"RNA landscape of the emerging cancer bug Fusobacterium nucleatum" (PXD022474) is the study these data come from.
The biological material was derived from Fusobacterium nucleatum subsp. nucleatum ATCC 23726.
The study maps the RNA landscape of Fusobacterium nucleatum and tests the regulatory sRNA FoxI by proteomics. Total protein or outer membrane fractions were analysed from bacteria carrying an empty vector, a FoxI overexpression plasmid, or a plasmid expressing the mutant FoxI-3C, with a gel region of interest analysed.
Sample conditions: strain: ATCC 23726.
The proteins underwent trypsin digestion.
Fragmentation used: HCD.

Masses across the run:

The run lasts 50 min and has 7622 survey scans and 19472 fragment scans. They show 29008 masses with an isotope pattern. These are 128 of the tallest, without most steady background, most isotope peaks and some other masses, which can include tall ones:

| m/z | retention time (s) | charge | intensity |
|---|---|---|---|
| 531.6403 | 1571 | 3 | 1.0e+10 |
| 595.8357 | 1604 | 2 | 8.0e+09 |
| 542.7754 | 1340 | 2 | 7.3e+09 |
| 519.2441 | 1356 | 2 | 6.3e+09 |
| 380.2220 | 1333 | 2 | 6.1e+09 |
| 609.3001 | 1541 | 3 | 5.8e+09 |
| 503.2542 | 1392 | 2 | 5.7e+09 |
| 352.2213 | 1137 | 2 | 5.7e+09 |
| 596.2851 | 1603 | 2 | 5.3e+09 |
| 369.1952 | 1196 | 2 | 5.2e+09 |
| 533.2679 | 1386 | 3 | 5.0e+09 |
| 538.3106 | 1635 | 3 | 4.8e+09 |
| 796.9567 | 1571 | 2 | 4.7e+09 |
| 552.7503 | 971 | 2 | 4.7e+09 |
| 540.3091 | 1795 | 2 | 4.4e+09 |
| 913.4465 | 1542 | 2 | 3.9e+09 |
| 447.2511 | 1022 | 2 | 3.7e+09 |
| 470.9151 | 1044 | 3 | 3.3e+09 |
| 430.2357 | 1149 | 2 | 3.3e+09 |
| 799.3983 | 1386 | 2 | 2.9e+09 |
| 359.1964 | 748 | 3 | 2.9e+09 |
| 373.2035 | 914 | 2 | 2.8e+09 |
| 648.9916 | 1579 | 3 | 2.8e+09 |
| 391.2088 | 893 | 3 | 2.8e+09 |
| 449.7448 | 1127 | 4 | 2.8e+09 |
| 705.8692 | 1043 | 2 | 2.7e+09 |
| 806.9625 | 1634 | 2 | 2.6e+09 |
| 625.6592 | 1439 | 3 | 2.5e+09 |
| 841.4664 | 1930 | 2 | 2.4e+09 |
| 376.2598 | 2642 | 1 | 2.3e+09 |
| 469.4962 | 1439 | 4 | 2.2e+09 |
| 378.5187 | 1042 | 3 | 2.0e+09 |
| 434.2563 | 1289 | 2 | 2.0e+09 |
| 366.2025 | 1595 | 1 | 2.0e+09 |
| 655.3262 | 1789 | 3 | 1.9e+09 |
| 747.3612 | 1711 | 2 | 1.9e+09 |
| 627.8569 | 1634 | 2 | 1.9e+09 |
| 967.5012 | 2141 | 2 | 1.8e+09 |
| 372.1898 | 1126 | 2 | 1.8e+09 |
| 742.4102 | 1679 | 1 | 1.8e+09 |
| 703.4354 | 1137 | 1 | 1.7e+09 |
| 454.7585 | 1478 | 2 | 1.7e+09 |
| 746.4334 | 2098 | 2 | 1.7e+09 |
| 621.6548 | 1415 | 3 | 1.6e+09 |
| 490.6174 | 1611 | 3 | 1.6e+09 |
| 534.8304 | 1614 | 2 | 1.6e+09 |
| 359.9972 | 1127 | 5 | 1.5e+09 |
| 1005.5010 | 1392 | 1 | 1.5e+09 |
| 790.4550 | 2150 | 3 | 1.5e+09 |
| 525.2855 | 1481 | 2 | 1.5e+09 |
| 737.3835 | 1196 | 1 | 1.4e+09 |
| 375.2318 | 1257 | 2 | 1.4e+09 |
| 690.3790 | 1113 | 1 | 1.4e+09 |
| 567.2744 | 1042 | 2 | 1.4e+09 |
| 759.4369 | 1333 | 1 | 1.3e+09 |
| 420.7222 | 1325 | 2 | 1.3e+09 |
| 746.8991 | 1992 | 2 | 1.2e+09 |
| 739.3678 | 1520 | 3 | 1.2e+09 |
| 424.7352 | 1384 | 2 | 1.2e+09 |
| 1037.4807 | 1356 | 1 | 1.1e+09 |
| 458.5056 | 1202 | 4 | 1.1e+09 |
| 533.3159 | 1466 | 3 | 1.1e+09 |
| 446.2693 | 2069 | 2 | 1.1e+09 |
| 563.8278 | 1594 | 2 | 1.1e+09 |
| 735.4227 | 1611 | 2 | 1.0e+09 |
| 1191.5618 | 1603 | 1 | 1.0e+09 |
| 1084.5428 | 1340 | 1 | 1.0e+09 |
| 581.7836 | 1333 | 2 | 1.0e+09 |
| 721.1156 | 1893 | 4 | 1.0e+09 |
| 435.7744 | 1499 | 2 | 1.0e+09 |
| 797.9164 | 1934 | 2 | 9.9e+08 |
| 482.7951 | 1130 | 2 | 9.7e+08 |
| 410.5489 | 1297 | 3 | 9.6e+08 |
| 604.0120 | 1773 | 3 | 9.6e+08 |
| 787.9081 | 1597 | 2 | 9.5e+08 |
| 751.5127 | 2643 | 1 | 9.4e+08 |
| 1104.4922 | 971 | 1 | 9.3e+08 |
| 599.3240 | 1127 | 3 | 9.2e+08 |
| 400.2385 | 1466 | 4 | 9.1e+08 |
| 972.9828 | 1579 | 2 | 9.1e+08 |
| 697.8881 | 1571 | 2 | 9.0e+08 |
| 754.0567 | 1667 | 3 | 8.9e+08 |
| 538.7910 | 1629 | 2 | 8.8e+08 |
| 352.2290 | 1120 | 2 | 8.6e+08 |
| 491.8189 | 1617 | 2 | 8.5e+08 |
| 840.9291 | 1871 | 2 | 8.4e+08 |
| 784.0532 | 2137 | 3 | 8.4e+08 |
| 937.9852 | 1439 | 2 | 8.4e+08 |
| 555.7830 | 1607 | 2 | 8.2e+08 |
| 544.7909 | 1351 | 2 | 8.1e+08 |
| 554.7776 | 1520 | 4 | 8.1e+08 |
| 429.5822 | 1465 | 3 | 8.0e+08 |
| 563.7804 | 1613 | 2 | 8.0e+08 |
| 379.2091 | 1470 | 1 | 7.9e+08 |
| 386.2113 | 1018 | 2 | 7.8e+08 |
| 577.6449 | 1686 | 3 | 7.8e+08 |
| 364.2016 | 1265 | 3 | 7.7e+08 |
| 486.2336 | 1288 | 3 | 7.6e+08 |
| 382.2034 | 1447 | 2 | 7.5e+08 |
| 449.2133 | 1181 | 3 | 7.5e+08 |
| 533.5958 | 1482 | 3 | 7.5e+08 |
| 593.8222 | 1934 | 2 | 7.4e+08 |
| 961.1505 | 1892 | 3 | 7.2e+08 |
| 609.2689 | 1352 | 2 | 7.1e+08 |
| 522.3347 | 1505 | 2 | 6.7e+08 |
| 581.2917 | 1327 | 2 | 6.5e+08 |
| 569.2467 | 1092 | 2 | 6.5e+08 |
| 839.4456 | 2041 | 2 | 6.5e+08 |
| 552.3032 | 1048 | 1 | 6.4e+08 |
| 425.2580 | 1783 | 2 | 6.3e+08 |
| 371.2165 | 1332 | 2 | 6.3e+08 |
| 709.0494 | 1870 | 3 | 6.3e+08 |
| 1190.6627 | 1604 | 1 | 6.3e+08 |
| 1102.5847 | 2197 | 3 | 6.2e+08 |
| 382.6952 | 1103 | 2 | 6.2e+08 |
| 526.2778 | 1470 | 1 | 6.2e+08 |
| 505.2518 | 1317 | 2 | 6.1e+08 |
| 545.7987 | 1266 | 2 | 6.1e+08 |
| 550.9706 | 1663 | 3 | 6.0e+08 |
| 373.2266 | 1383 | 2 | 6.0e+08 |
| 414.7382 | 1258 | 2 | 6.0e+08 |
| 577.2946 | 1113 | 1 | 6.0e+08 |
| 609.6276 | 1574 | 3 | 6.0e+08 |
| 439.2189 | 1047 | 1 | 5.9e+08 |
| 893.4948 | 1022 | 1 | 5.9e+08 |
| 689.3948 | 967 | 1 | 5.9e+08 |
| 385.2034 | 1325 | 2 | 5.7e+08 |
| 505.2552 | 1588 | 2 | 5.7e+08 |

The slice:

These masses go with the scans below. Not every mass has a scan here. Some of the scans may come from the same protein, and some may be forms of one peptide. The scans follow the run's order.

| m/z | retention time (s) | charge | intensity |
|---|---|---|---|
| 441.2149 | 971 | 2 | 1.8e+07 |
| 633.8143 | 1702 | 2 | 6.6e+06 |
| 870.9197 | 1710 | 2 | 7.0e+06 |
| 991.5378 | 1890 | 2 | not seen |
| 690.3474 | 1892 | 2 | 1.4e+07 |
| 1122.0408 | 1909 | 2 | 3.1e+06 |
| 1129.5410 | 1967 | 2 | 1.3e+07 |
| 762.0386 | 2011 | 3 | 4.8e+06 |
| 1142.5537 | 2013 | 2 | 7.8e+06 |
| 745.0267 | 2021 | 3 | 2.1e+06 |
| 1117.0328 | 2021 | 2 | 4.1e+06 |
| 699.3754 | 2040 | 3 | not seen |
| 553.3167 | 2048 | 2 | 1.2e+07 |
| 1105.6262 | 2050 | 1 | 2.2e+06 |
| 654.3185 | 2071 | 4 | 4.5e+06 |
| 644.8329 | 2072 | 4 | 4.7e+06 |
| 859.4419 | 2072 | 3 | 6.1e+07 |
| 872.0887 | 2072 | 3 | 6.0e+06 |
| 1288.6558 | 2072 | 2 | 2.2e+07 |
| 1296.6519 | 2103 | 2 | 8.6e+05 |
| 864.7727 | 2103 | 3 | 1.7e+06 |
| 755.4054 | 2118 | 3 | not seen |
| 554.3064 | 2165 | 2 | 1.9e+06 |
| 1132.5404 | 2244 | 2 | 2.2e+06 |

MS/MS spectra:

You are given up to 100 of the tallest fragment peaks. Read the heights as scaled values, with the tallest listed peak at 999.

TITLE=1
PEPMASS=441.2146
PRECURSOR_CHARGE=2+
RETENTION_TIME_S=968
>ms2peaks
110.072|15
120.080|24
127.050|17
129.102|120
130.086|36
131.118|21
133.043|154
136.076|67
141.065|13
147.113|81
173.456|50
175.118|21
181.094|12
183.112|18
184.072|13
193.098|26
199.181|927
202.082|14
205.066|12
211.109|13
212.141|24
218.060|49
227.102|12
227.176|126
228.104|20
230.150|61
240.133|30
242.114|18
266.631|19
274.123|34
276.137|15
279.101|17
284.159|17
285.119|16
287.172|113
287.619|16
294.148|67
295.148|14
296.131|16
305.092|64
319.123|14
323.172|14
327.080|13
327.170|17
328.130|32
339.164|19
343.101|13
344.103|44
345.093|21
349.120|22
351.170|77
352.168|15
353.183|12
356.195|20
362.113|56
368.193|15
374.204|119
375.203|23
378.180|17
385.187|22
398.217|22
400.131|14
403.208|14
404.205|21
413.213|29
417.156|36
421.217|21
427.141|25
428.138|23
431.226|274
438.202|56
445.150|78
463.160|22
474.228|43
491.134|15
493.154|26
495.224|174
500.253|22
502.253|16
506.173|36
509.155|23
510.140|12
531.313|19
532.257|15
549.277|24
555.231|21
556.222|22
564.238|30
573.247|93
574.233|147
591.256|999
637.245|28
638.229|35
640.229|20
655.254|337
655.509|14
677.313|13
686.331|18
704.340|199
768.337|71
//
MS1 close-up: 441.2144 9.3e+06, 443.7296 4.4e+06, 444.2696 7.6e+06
Leading candidate: IIC[Carbamidomethyl]GSGM[Oxidation]K
Est. probability: 0.99
Source protein: Acetyl-CoA C-acetyltransferase (atoB, D5RE94)
Peak labels: 147.113 y1 | 294.148 y2 | 351.170 y3 | 438.202 y4 | 495.224 y5 | 655.254 y6 | 328.130 y6^2 | 768.337 y7 | 227.176 b2 | 129.102 y1-H2O | 130.086 y1-NH3 | 230.150 y2-CH4SO | 276.137 y2-H2O | 287.172 y3-CH4SO | 374.204 y4-CH4SO | 431.226 y5-CH4SO | 591.256 y6-CH4SO | 637.245 y6-H2O | 638.229 y6-NH3 | 296.131 y6-CH4SO^2 | 319.123 y6-H2O^2 | 704.340 y7-CH4SO | 199.181 a2 | 184.072 GSG-H2O internal | 202.082 GSG internal | 305.092 C[Carbamidomethyl]GS internal | 349.120 GSGM[Oxidation] internal | 362.113 C[Carbamidomethyl]GSG internal | 133.043 imm(C(cam))

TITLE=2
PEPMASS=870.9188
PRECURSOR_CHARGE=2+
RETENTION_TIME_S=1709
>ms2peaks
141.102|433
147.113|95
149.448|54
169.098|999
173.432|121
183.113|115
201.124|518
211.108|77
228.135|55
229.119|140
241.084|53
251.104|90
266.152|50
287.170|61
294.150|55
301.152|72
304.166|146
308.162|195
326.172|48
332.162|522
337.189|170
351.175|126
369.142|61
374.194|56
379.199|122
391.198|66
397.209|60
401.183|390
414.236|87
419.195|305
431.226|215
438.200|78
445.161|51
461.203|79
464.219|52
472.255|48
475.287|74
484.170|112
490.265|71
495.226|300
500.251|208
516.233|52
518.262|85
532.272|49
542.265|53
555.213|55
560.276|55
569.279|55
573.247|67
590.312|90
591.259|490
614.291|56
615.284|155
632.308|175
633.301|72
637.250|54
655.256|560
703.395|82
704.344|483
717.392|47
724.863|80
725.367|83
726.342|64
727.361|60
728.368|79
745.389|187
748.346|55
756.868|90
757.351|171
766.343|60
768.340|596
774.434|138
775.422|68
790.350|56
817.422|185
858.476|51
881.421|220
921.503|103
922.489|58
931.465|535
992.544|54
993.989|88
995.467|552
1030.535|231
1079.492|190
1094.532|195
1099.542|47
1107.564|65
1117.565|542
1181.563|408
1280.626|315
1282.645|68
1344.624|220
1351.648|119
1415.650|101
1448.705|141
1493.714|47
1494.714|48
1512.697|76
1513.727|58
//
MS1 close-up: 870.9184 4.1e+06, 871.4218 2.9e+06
Relative to scan 1, the neutral mass is about 859.41 Da heavier. Recurring here: scan 1's y1, y2, y3, y4, y5, y6 and y7.
Leading candidate: EVPAYSVNIIC[Carbamidomethyl]GSGM[Oxidation]K
Est. probability: 0.99
Source protein: Acetyl-CoA C-acetyltransferase (atoB, D5RE94)
Peak labels: 147.113 y1 | 294.150 y2 | 351.175 y3 | 438.200 y4 | 495.226 y5 | 655.256 y6 | 768.340 y7 | 881.421 y8 | 995.467 y9 | 1094.532 y10 | 1181.563 y11 | 1344.624 y12 | 1415.650 y13 | 1512.697 y14 | 756.868 y14^2 | 229.119 b2 | 326.172 b3 | 397.209 b4 | 560.276 b5 | 287.170 y3-CH4SO | 431.226 y5-CH4SO | 591.259 y6-CH4SO | 637.250 y6-H2O | 704.344 y7-CH4SO | 817.422 y8-CH4SO | 931.465 y9-CH4SO | 1030.535 y10-CH4SO | 1117.565 y11-CH4SO | 1280.626 y12-CH4SO | 1494.714 y14-H2O | 724.863 y14-CH4SO^2 | 748.346 y14-NH3^2 | 211.108 b2-H2O | 308.162 b3-H2O | 379.199 b4-H2O | 542.265 b5-H2O | 728.368 b7-H2O | 201.124 a2 | 301.152 SVN internal | 332.162 PAY internal | 414.236 SVNI internal | 419.195 PAYS internal | 518.262 PAYSV internal | 632.308 PAYSVN internal | 725.367 y14-CH4SO^2 isotope

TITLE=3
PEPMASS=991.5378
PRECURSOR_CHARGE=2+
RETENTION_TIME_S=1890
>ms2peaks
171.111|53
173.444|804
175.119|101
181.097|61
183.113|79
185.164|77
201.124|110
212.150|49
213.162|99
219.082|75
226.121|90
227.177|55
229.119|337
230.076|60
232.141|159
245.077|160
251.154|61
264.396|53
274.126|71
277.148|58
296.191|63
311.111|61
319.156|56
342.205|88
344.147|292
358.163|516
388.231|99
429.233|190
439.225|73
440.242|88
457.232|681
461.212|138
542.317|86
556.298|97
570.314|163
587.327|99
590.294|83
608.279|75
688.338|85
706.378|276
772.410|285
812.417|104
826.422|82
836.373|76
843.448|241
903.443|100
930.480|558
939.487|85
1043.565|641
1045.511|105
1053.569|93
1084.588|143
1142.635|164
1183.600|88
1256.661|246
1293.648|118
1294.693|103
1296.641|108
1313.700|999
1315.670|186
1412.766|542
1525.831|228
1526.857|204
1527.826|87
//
Leading candidate: IDEVIVGNVLSAGQAQGVGR
Est. probability: 0.99
Source protein: Acetyl-CoA C-acetyltransferase (atoB, D5RE94)
Peak labels: 175.119 y1 | 232.141 y2 | 388.231 y4 | 587.327 y6 | 772.410 y8 | 843.448 y9 | 930.480 y10 | 1043.565 y11 | 1142.635 y12 | 1256.661 y13 | 1313.700 y14 | 1412.766 y15 | 229.119 b2 | 358.163 b3 | 457.232 b4 | 570.314 b5 | 826.422 y9-NH3 | 439.225 b4-H2O | 201.124 a2 | 429.233 a4 | 542.317 a5 | 185.164 VI-CO internal | 213.162 VI internal | 245.077 DE internal | 342.205 EVI internal | 344.147 DEV internal

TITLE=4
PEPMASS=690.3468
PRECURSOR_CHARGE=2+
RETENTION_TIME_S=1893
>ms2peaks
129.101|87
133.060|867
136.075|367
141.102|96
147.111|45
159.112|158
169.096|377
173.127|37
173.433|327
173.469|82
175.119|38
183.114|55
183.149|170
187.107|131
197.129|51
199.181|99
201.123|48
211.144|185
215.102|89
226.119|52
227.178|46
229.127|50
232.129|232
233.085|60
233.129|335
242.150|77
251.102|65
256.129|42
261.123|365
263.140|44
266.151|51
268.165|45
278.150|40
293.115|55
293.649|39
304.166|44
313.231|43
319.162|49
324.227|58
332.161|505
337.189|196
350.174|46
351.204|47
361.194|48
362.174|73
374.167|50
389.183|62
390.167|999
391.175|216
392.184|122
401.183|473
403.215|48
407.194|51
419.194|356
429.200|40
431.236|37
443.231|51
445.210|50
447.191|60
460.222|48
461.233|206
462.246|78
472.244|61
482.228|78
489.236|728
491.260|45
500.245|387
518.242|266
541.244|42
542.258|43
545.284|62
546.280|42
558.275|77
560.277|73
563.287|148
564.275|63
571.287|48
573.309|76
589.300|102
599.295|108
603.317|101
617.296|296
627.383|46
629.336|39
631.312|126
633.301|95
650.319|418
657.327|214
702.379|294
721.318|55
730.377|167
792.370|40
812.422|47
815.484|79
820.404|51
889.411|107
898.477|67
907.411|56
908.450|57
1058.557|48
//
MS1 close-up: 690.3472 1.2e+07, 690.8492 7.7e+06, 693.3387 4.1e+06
Leading candidate: AGIPYEVPAYSVN
Est. probability: 0.99
Source protein: Acetyl-CoA C-acetyltransferase (atoB, D5RE94)
Peak labels: 133.060 y1 | 232.129 y2 | 319.162 y3 | 482.228 y4 | 650.319 y6 | 242.150 b3 | 631.312 b6 | 730.377 b7 | 898.477 b9 | 215.102 y2-NH3 | 603.317 a6 | 136.075 imm(Y)

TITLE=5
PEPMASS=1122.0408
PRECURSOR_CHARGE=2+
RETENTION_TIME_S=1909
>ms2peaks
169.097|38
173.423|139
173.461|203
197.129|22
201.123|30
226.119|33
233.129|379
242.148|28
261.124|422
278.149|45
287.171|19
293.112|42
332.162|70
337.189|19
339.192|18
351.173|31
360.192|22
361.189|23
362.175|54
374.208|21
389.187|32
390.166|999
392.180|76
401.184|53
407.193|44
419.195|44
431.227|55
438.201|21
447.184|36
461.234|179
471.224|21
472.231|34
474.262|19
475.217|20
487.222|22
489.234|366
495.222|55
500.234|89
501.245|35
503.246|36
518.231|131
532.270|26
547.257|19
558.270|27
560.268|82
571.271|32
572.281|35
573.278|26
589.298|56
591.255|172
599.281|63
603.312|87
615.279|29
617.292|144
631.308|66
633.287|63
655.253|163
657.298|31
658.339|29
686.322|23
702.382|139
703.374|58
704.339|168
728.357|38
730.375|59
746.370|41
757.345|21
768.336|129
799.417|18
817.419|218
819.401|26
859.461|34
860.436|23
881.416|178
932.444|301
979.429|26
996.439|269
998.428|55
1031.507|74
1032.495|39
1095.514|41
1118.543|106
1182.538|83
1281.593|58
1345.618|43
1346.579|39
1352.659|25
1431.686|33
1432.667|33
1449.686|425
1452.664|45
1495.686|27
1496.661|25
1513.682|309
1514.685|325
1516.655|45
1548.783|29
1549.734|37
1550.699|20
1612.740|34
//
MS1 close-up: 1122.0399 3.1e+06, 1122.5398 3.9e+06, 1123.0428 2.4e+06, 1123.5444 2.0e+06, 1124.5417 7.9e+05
Relative to scan 2, this peptide measures about 502.24 Da heavier. Recurring here: that scan's y3, y4, y5, y6, y7 and y8.
Leading candidate: AGIPYEVPAYSVN[Deamidated]IIC[Carbamidomethyl]GSGM[Oxidation]K
Est. probability: 0.99
Source protein: Acetyl-CoA C-acetyltransferase (atoB, D5RE94)
Peak labels: 351.173 y3 | 438.201 y4 | 495.222 y5 | 655.253 y6 | 768.336 y7 | 881.416 y8 | 996.439 y9 | 1095.514 y10 | 1182.538 y11 | 1345.618 y12 | 1513.682 y14 | 757.345 y14^2 | 1612.740 y15 | 242.148 b3 | 631.308 b6 | 730.375 b7 | 287.171 y3-CH4SO | 431.227 y5-CH4SO | 591.255 y6-CH4SO | 704.339 y7-CH4SO | 817.419 y8-CH4SO | 932.444 y9-CH4SO | 979.429 y9-NH3 | 1118.543 y11-CH4SO | 1495.686 y14-H2O | 1496.661 y14-NH3 | 603.312 a6 | 702.382 a7 | 1514.685 y14 isotope

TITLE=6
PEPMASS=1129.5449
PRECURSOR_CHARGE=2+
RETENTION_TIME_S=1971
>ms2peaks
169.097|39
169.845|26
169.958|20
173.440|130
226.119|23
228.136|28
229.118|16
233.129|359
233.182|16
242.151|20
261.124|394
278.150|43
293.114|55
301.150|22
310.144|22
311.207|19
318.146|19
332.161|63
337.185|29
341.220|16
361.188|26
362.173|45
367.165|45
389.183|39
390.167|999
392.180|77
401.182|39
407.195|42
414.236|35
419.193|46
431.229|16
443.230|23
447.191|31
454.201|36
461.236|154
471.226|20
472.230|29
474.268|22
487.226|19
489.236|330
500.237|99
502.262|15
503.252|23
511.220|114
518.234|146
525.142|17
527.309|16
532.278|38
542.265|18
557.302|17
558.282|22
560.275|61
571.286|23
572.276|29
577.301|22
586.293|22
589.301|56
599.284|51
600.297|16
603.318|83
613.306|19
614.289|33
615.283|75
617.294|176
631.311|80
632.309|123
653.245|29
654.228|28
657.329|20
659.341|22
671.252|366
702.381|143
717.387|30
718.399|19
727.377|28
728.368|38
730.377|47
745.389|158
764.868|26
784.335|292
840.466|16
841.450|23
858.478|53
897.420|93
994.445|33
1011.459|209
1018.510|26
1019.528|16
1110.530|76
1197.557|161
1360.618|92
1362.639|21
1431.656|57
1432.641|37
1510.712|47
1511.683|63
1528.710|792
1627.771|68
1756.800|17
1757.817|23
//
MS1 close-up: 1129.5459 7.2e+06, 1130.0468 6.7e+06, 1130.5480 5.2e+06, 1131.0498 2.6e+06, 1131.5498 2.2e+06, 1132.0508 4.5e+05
Compared with scan 4, the neutral mass is about 878.40 Da heavier. Shared peaks include that scan's b3, b6 and b7. Moved by the same mass: scan 4's y1 to 1011.459 (y9 here), y2 to 1110.530 (y10 here), y3 to 1197.557 (y11 here), y4 to 1360.618 (y12 here), y6 to 1528.710 (y14 here).
Leading candidate: AGIPYEVPAYSVNIIC[Carbamidomethyl]GSGM[Dioxidation]K
Est. probability: 0.90
Source protein: Acetyl-CoA C-acetyltransferase (atoB, D5RE94)
Peak labels: 310.144 y2 | 367.165 y3 | 454.201 y4 | 511.220 y5 | 671.252 y6 | 784.335 y7 | 897.420 y8 | 1011.459 y9 | 1110.530 y10 | 1197.557 y11 | 599.284 y11^2 | 1360.618 y12 | 1431.656 y13 | 1528.710 y14 | 764.868 y14^2 | 1627.771 y15 | 1756.800 y16 | 242.151 b3 | 502.262 b5 | 631.311 b6 | 730.377 b7 | 293.114 y2-NH3 | 653.245 y6-H2O | 654.228 y6-NH3 | 994.445 y9-NH3 | 1510.712 y14-H2O | 1511.683 y14-NH3 | 613.306 b6-H2O | 474.268 a5 | 603.318 a6 | 702.381 a7 | 301.150 SVN internal | 332.161 PAY internal | 341.220 NII internal | 390.167 PYE internal | 392.180 YEV internal | 414.236 SVNI internal | 419.193 PAYS internal | 431.229 GIPY internal | 489.236 PYEV internal | 503.252 IPYE internal | 632.309 PAYSVN internal | 657.329 PYEVPA internal | 1757.817 y16 isotope

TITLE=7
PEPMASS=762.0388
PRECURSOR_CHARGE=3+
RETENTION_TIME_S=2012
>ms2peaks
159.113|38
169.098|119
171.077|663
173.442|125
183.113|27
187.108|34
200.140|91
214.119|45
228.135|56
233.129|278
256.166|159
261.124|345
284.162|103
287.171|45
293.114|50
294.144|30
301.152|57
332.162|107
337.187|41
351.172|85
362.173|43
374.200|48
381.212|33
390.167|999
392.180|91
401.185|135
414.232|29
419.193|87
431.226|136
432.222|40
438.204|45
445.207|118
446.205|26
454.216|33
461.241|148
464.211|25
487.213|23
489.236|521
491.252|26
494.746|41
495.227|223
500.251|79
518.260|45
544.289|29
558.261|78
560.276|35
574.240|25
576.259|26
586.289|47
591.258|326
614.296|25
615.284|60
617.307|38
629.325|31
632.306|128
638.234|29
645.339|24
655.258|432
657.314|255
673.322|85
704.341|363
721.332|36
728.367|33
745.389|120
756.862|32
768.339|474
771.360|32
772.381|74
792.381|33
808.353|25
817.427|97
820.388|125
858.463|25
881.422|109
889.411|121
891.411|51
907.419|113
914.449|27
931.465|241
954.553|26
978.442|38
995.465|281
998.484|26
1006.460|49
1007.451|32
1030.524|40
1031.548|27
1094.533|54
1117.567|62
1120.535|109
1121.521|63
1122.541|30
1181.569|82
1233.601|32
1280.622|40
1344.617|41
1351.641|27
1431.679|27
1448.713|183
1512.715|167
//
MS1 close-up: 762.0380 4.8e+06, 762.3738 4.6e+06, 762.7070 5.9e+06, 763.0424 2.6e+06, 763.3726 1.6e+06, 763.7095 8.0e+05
Against scan 5, the neutral mass is about 41.03 Da heavier. Recurring here: that scan's y3, y4, y5, y6, y7 and y8.
Leading candidate: [Acetyl]-AGIPYEVPAYSVNIIC[Carbamidomethyl]GSGM[Oxidation]K
Est. probability: 0.90
Source protein: Acetyl-CoA C-acetyltransferase (atoB, D5RE94)
Peak labels: 294.144 y2 | 351.172 y3 | 438.204 y4 | 495.227 y5 | 655.258 y6 | 768.339 y7 | 881.422 y8 | 995.465 y9 | 1094.533 y10 | 1181.569 y11 | 1344.617 y12 | 1512.715 y14 | 756.862 y14^2 | 171.077 b2 | 284.162 b3 | 381.212 b4 | 673.322 b6 | 772.381 b7 | 287.171 y3-CH4SO | 374.200 y4-CH4SO | 431.226 y5-CH4SO | 591.258 y6-CH4SO | 638.234 y6-NH3 | 704.341 y7-CH4SO | 817.427 y8-CH4SO | 931.465 y9-CH4SO | 978.442 y9-NH3 | 489.236 y9-H2O^2 | 1117.567 y11-CH4SO | 1448.713 y14-CH4SO | 256.166 a3 | 301.152 SVN internal | 332.162 PAY internal | 390.167 PYE internal | 392.180 YEV internal | 414.232 SVNI internal | 419.193 PAYS internal | 464.211 YSVN internal | 518.260 PAYSV internal | 586.289 PYEVP internal | 632.306 PAYSVN internal

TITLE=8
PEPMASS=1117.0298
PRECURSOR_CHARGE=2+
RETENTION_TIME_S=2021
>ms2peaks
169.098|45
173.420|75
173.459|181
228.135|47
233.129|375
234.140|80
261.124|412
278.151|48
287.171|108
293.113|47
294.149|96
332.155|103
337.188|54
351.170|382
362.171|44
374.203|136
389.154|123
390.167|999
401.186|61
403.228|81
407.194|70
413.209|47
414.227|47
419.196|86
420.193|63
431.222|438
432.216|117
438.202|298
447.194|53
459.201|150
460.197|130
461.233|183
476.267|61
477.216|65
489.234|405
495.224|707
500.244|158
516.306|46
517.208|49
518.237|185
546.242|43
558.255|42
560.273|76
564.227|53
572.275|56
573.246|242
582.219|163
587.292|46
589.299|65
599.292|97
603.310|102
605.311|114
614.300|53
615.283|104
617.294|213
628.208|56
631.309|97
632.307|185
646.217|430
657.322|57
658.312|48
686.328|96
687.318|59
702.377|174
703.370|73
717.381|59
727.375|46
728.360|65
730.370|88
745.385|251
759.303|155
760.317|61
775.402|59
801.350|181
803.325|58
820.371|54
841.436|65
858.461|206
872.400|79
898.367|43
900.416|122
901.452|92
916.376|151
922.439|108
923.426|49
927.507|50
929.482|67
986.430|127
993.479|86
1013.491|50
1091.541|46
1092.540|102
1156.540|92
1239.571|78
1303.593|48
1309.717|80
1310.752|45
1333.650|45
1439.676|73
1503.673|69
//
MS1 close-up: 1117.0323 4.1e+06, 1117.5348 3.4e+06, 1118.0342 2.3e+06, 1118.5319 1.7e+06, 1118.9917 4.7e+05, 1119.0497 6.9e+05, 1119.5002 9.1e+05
Relative to scan 5, this peptide measures about 10.02 Da lighter. The peaks in common include scan 5's b6, y3, y4 and y5. Shifted by that mass: scan 5's y9 to 986.430, y14 to 1503.673.
Leading candidate: AGIPYEVPAYSVNIIC[Trioxidation]GSGM[Oxidation]K
Est. probability: 0.90
Source protein: Acetyl-CoA C-acetyltransferase (atoB, D5RE94)
Peak labels: 294.149 y2 | 351.170 y3 | 438.202 y4 | 495.224 y5 | 646.217 y6 | 759.303 y7 | 986.430 y9 | 1503.673 y14 | 631.309 b6 | 287.171 y3-CH4SO | 374.203 y4-CH4SO | 420.193 y4-H2O | 431.222 y5-CH4SO | 477.216 y5-H2O | 582.219 y6-CH4SO | 628.208 y6-H2O | 1439.676 y14-CH4SO | 390.167 PYE internal | 419.196 PAYS internal | 489.234 PYEV internal | 632.307 PAYSVN internal | 657.322 PYEVPA internal

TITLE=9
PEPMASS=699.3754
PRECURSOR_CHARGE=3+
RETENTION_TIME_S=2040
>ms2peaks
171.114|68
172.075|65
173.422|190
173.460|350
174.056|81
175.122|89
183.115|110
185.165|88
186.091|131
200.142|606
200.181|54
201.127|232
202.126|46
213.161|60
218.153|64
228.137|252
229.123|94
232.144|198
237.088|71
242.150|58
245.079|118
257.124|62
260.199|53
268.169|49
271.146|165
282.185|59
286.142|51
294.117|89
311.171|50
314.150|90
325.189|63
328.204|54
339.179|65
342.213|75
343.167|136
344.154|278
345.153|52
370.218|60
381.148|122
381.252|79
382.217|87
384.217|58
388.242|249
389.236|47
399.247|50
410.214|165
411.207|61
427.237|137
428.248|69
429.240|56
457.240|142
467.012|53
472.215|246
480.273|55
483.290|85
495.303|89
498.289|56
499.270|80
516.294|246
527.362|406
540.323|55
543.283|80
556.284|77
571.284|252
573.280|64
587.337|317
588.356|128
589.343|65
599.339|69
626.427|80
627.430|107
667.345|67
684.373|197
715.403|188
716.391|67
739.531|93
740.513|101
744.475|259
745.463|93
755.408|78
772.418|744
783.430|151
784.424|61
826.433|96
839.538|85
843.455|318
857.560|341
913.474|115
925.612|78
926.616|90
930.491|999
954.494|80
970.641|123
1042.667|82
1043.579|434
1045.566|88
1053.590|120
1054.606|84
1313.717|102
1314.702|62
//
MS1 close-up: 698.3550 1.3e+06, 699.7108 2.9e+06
Relative to scan 3, this peptide measures about 114.04 Da heavier. The peaks in common include scan 3's y1, y2, y6, y8, y9, y10, y11 and y14. Moved by the same mass: scan 3's b2 to 343.167 (b3 here), b3 to 472.215 (b4 here), b4 to 571.284 (b5 here), b5 to 684.373 (b6 here).
Leading candidate: NIDEVIVGNVLSAGQAQGVGR
Est. probability: 0.99
Source protein: Acetyl-CoA C-acetyltransferase (atoB, D5RE94)
Peak labels: 175.122 y1 | 232.144 y2 | 388.242 y4 | 516.294 y5 | 587.337 y6 | 715.403 y7 | 772.418 y8 | 843.455 y9 | 930.491 y10 | 1043.579 y11 | 1313.717 y14 | 228.137 b2 | 343.167 b3 | 472.215 b4 | 571.284 b5 | 684.373 b6 | 783.430 b7 | 954.494 b9 | 499.270 y5-NH3 | 826.433 y9-NH3 | 913.474 y10-NH3 | 457.240 y10-NH3^2 | 667.345 b6-NH3 | 200.142 a2 | 543.283 a5 | 271.146 VGN internal | 344.154 DEV internal

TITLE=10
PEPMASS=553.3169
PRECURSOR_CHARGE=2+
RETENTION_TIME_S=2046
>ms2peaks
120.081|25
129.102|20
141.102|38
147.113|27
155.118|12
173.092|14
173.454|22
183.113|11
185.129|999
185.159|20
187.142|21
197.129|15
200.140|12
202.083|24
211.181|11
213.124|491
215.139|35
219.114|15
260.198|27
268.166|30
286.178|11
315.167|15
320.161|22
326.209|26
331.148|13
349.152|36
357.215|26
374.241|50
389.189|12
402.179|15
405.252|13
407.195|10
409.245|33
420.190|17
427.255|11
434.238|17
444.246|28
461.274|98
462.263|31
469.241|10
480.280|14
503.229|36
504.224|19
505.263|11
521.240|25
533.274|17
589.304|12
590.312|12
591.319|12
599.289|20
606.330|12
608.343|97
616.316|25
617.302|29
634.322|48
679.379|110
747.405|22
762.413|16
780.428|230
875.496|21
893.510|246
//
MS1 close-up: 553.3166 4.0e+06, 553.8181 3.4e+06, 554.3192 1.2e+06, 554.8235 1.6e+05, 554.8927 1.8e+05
Leading candidate: [Delta:H(2)C(2)]-SVITAFSNIK
Est. probability: 0.85
Source protein: Acetyl-CoA C-acetyltransferase (atoB, D5RE94)
Peak labels: 147.113 y1 | 260.198 y2 | 374.241 y3 | 461.274 y4 | 608.343 y5 | 679.379 y6 | 780.428 y7 | 893.510 y8 | 213.124 b2 | 326.209 b3 | 427.255 b4 | 129.102 y1-H2O | 357.215 y3-NH3 | 444.246 y4-NH3 | 591.319 y5-NH3 | 762.413 y7-H2O | 875.496 y8-H2O | 409.245 b4-H2O | 480.280 b5-H2O | 185.129 a2 | 173.092 TA internal | 197.129 IT-H2O internal | 202.083 SN internal | 215.139 IT internal | 219.114 AF internal | 268.166 ITA-H2O internal | 286.178 ITA internal | 315.167 SNI internal | 320.161 TAF internal | 349.152 FSN internal | 407.195 TAFS internal | 420.190 AFSN internal | 120.081 imm(F)

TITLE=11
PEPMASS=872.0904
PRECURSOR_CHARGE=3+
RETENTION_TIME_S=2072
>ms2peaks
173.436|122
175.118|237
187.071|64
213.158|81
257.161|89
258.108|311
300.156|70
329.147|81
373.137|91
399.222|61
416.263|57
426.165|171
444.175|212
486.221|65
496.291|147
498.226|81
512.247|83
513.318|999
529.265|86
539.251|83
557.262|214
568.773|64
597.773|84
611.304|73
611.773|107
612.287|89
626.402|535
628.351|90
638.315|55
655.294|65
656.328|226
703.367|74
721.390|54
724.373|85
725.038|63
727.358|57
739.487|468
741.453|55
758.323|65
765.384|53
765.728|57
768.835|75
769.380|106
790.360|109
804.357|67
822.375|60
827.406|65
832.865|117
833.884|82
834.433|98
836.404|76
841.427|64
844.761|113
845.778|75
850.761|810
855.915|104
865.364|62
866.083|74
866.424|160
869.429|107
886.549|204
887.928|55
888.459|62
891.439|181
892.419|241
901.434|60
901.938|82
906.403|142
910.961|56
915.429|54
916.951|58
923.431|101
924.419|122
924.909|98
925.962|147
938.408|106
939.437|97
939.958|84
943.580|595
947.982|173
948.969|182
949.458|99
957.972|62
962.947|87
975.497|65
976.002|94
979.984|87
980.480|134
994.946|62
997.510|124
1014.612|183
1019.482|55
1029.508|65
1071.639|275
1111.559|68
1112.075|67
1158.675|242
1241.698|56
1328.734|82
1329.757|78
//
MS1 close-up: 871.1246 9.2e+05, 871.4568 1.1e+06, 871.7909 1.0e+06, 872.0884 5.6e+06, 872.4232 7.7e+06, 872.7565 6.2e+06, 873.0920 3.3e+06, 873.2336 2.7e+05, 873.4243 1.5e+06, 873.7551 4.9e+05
Leading candidate: AGEADLVIAGGTESM[Oxidation]SGAGFILPGAIR with a potassium ion in place of a proton (+37.956 Da) (unlocalised)
Est. probability: 0.90
Source protein: Acetyl-CoA C-acetyltransferase (atoB, D5RE94)
Peak labels: 175.118 y1 | 416.263 y4 | 513.318 y5 | 257.161 y5^2 | 626.402 y6 | 739.487 y7 | 886.549 y8 | 943.580 y9 | 1014.612 y10 | 1071.639 y11 | 1158.675 y12 | 887.928 y18^2 | 923.431 y19^2 | 979.984 y20^2 | 1029.508 y21^2 | 258.108 b3 | 329.147 b4 | 444.175 b5 | 557.262 b6 | 656.328 b7 | 496.291 y5-NH3 | 1328.734 y14-CH4SO | 822.375 y16-NH3^2 | 855.915 y18-CH4SO^2 | 891.439 y19-CH4SO^2 | 947.982 y20-CH4SO^2 | 997.510 y21-CH4SO^2 | 426.165 b5-H2O | 539.251 b6-H2O | 638.315 b7-H2O | 529.265 a6 | 850.761 parent-CH4SO^3 | 866.083 parent-H2O^3 | 866.424 parent-NH3^3 | 187.071 GE internal | 300.156 ADL internal | 373.137 GEAD internal | 980.480 y20^2 isotope

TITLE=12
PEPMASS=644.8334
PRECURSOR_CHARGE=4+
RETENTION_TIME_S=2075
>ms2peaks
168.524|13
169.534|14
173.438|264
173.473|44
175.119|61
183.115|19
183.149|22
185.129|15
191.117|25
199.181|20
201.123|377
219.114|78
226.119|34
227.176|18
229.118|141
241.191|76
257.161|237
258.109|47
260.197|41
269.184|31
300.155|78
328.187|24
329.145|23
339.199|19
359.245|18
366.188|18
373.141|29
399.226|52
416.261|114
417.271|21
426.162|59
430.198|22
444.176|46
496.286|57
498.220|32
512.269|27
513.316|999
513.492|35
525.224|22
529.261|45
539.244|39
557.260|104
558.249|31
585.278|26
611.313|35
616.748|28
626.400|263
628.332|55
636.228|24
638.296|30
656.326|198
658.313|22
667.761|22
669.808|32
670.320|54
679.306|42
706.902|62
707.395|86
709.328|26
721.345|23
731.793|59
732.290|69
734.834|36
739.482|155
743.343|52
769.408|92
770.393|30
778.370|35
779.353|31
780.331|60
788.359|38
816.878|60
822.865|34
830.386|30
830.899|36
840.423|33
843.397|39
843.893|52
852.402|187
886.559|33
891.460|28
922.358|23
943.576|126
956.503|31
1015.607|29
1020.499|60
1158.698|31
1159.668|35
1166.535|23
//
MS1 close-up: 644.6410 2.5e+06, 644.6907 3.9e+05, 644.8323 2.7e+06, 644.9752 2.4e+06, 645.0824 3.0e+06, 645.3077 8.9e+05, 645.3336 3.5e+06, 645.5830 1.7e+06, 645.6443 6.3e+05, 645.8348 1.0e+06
Compared with scan 11, this peptide measures about 37.94 Da lighter. The peaks in common include that scan's y1, y4, y5, y5^2, y6, y7, y8 and y9.
Leading candidate: AGEADLVIAGGTESM[Oxidation]SGAGFILPGAIR
Est. probability: 0.99
Source protein: Acetyl-CoA C-acetyltransferase (atoB, D5RE94)
Peak labels: 175.119 y1 | 359.245 y3 | 416.261 y4 | 513.316 y5 | 257.161 y5^2 | 626.400 y6 | 739.482 y7 | 886.559 y8 | 943.576 y9 | 840.423 y17^2 | 258.109 b3 | 329.145 b4 | 444.176 b5 | 557.260 b6 | 656.326 b7 | 769.408 b8 | 496.286 y5-NH3 | 426.162 b5-H2O | 539.244 b6-H2O | 529.261 a6 | 628.332 a7 | 185.129 IA internal | 199.181 IL-CO internal | 201.123 DL-CO internal | 226.119 PGA internal | 227.176 IL internal | 229.118 DL internal | 300.155 ADL internal | 328.187 DLV internal | 399.226 ADLV internal

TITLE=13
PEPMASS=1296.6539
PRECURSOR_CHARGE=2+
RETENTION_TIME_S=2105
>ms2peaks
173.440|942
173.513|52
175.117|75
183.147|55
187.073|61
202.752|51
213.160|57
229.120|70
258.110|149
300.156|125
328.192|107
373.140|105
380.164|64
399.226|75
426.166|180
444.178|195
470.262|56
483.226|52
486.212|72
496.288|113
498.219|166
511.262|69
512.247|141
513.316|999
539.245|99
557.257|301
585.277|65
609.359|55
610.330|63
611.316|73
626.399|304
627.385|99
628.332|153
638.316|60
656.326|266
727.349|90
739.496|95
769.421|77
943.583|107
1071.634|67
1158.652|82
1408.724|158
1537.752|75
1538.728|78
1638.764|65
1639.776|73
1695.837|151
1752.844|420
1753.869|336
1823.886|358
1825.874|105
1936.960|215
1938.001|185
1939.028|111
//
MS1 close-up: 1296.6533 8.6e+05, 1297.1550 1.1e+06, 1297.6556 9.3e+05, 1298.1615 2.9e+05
Against scan 12, this peptide measures about 15.99 Da heavier. Shared peaks include scan 12's b6, b7, b8, y1, y5, y6, y7 and y9.
Leading candidate: AGEADLVIAGGTESM[Dioxidation]SGAGFILPGAIR
Est. probability: 0.90
Source protein: Acetyl-CoA C-acetyltransferase (atoB, D5RE94)
Peak labels: 175.117 y1 | 513.316 y5 | 626.399 y6 | 739.496 y7 | 943.583 y9 | 1071.634 y11 | 1158.652 y12 | 1408.724 y14 | 1537.752 y15 | 1695.837 y17 | 1752.844 y18 | 1823.886 y19 | 1936.960 y20 | 258.110 b3 | 444.178 b5 | 557.257 b6 | 656.326 b7 | 769.421 b8 | 496.288 y5-NH3 | 426.166 b5-H2O | 539.245 b6-H2O | 638.316 b7-H2O | 628.332 a7 | 187.073 GE internal | 213.160 LV internal | 229.120 DL internal | 300.156 ADL internal | 399.226 ADLV internal

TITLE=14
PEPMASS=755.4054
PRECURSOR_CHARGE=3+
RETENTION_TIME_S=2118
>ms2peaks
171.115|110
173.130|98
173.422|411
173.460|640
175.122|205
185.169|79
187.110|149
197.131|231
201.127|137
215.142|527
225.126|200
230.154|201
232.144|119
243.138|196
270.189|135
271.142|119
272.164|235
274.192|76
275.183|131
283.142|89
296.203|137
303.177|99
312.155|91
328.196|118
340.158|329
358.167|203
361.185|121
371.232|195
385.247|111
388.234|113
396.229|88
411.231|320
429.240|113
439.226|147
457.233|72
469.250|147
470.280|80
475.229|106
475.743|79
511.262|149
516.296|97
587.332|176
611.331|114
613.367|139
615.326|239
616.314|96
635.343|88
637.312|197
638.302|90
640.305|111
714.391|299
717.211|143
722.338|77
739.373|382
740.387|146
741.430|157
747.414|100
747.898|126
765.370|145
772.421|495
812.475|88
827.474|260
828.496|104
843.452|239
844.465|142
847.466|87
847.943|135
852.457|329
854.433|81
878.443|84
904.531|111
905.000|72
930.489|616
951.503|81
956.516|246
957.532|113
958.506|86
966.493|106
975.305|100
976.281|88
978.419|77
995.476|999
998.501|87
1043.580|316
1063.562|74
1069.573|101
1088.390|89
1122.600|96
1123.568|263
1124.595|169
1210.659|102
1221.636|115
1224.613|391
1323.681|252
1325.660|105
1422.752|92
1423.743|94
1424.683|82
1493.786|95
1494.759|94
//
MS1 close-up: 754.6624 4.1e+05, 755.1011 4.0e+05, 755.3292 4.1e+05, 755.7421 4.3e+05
Against scan 9, this peptide measures about 168.09 Da heavier. The peaks in common include that scan's y2, y4, y5, y6, y8, y9, y10 and y11. Moved by the same mass: scan 9's b2 to 396.229 (b4 here), b3 to 511.262 (b5 here), b4 to 640.305 (b6 here), b5 to 739.373 (b7 here), b6 to 852.457 (b8 here).
Leading candidate: PANIDEVIVGNVLSAGQAQGVGR
Est. probability: 0.99
Source protein: Acetyl-CoA C-acetyltransferase (atoB, D5RE94)
Peak labels: 175.122 y1 | 232.144 y2 | 388.234 y4 | 516.296 y5 | 587.332 y6 | 772.421 y8 | 843.452 y9 | 930.489 y10 | 1043.580 y11 | 283.142 b3 | 396.229 b4 | 511.262 b5 | 640.305 b6 | 739.373 b7 | 852.457 b8 | 1122.600 b11 | 457.233 y10-NH3^2 | 722.338 b7-NH3 | 271.142 VGN internal | 272.164 LSA internal | 340.158 IDE-H2O internal | 358.167 IDE internal | 371.232 VLSA internal

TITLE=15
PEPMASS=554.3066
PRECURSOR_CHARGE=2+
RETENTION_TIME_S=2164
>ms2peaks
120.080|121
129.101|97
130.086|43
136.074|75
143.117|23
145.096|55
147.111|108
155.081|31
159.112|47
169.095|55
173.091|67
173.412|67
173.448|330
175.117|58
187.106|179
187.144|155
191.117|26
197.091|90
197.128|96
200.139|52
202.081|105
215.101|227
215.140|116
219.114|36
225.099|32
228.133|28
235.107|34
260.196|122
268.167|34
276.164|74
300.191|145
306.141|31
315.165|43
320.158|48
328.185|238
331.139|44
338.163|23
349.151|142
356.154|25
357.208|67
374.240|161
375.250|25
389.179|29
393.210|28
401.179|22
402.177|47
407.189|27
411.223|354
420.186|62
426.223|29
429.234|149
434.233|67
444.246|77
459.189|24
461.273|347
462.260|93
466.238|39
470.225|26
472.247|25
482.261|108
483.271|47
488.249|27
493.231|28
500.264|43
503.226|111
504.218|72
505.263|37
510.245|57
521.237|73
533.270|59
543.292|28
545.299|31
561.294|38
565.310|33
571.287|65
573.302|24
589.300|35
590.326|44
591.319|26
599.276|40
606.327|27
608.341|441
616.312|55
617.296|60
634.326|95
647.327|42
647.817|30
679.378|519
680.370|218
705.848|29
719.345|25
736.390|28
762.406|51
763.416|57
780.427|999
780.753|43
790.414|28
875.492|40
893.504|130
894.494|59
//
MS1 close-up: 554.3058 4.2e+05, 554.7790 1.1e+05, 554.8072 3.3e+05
Relative to scan 10, the neutral mass is about 1.98 Da heavier. The peaks in common include scan 10's y1, y2, y3, y4, y5, y6, y7 and y8. Moved by the same mass: that scan's b2 to 215.101, b3 to 328.185, b4 to 429.234.
Leading candidate: [Formyl]-SVITAFSNIK
Est. probability: 0.90
Source protein: Acetyl-CoA C-acetyltransferase (atoB, D5RE94)
Peak labels: 147.111 y1 | 260.196 y2 | 374.240 y3 | 461.273 y4 | 608.341 y5 | 679.378 y6 | 780.427 y7 | 893.504 y8 | 215.101 b2 | 328.185 b3 | 429.234 b4 | 500.264 b5 | 647.327 b6 | 129.101 y1-H2O | 130.086 y1-NH3 | 357.208 y3-NH3 | 444.246 y4-NH3 | 590.326 y5-H2O | 591.319 y5-NH3 | 762.406 y7-H2O | 875.492 y8-H2O | 197.091 b2-H2O | 411.223 b4-H2O | 482.261 b5-H2O | 187.106 a2 | 300.191 a3 | 545.299 parent-H2O^2 | 145.096 TA-CO internal | 155.081 TA-H2O internal | 173.091 TA internal | 187.144 IT-CO internal | 191.117 AF-CO internal | 197.128 IT-H2O internal | 200.139 NI-CO internal | 202.081 SN internal | 215.140 IT internal | 219.114 AF internal | 228.133 NI internal | 235.107 FS internal | 306.141 AFS internal | 315.165 SNI internal | 320.158 TAF internal | 331.139 FSN-H2O internal | 349.151 FSN internal | 407.189 TAFS internal | 420.186 AFSN internal | 120.080 imm(F)

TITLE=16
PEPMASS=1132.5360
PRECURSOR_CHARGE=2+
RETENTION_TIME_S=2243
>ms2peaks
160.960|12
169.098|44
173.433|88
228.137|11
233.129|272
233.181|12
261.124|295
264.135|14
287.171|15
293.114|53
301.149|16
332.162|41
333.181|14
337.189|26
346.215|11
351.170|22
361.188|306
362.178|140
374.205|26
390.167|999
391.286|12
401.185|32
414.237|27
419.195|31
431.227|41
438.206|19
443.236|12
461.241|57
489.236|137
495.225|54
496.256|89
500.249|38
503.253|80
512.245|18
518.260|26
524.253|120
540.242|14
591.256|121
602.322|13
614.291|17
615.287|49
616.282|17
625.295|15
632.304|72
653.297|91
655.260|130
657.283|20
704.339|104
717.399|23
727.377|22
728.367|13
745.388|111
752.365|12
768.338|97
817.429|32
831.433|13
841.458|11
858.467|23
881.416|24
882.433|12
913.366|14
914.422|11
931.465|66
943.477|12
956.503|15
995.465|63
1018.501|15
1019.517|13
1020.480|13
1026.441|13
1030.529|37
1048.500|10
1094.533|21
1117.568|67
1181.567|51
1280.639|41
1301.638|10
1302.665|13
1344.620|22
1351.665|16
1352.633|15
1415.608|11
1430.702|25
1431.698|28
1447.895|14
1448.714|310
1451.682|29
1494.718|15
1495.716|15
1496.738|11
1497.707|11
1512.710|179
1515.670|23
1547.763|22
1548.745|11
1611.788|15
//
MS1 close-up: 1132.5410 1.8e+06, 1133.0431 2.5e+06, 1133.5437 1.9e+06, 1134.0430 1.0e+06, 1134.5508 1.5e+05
Leading candidate: not identified

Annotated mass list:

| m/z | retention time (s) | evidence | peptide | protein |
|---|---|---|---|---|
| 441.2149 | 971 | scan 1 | IIC[Carbamidomethyl]GSGM[Oxidation]K | atoB |
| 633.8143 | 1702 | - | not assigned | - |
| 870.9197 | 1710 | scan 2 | EVPAYSVNIIC[Carbamidomethyl]GSGM[Oxidation]K | atoB |
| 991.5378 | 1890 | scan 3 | IDEVIVGNVLSAGQAQGVGR | atoB |
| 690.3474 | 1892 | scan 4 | AGIPYEVPAYSVN | atoB |
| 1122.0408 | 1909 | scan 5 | AGIPYEVPAYSVN[Deamidated]IIC[Carbamidomethyl]GSGM[Oxidation]K | atoB |
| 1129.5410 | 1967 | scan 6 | AGIPYEVPAYSVNIIC[Carbamidomethyl]GSGM[Dioxidation]K | atoB |
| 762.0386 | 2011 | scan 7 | [Acetyl]-AGIPYEVPAYSVNIIC[Carbamidomethyl]GSGM[Oxidation]K | atoB |
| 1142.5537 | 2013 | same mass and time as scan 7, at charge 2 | [Acetyl]-AGIPYEVPAYSVNIIC[Carbamidomethyl]GSGM[Oxidation]K | atoB |
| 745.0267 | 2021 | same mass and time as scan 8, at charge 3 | AGIPYEVPAYSVNIIC[Trioxidation]GSGM[Oxidation]K | atoB |
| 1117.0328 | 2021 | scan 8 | AGIPYEVPAYSVNIIC[Trioxidation]GSGM[Oxidation]K | atoB |
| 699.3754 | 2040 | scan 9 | NIDEVIVGNVLSAGQAQGVGR | atoB |
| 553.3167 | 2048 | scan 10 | [Delta:H(2)C(2)]-SVITAFSNIK | atoB |
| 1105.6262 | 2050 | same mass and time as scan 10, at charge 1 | [Delta:H(2)C(2)]-SVITAFSNIK | atoB |
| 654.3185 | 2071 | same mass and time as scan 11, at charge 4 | AGEADLVIAGGTESM[Oxidation]SGAGFILPGAIR and a potassium ion in place of a proton (+37.956 Da), position not fixed by the fragments | atoB |
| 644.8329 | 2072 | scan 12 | AGEADLVIAGGTESM[Oxidation]SGAGFILPGAIR | atoB |
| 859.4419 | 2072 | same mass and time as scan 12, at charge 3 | AGEADLVIAGGTESM[Oxidation]SGAGFILPGAIR | atoB |
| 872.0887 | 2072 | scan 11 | AGEADLVIAGGTESM[Oxidation]SGAGFILPGAIR + a potassium ion in place of a proton (+37.956 Da) (site open) | atoB |
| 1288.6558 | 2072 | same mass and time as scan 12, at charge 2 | AGEADLVIAGGTESM[Oxidation]SGAGFILPGAIR | atoB |
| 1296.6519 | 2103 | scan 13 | AGEADLVIAGGTESM[Dioxidation]SGAGFILPGAIR | atoB |
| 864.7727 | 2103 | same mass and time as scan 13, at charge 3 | AGEADLVIAGGTESM[Dioxidation]SGAGFILPGAIR | atoB |
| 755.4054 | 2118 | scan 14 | PANIDEVIVGNVLSAGQAQGVGR | atoB |
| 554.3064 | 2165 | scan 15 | [Formyl]-SVITAFSNIK | atoB |
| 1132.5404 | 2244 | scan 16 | not assigned | - |

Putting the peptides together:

- Scans 1, 2, 3, 4, 5, 6, 7, 8, 9, 10, 11, 12, 13, 14 and 15: 9 peptides of Acetyl-CoA C-acetyltransferase (atoB, D5RE94). These scans cover residues 45-67 and 73-130 of its 402 residues.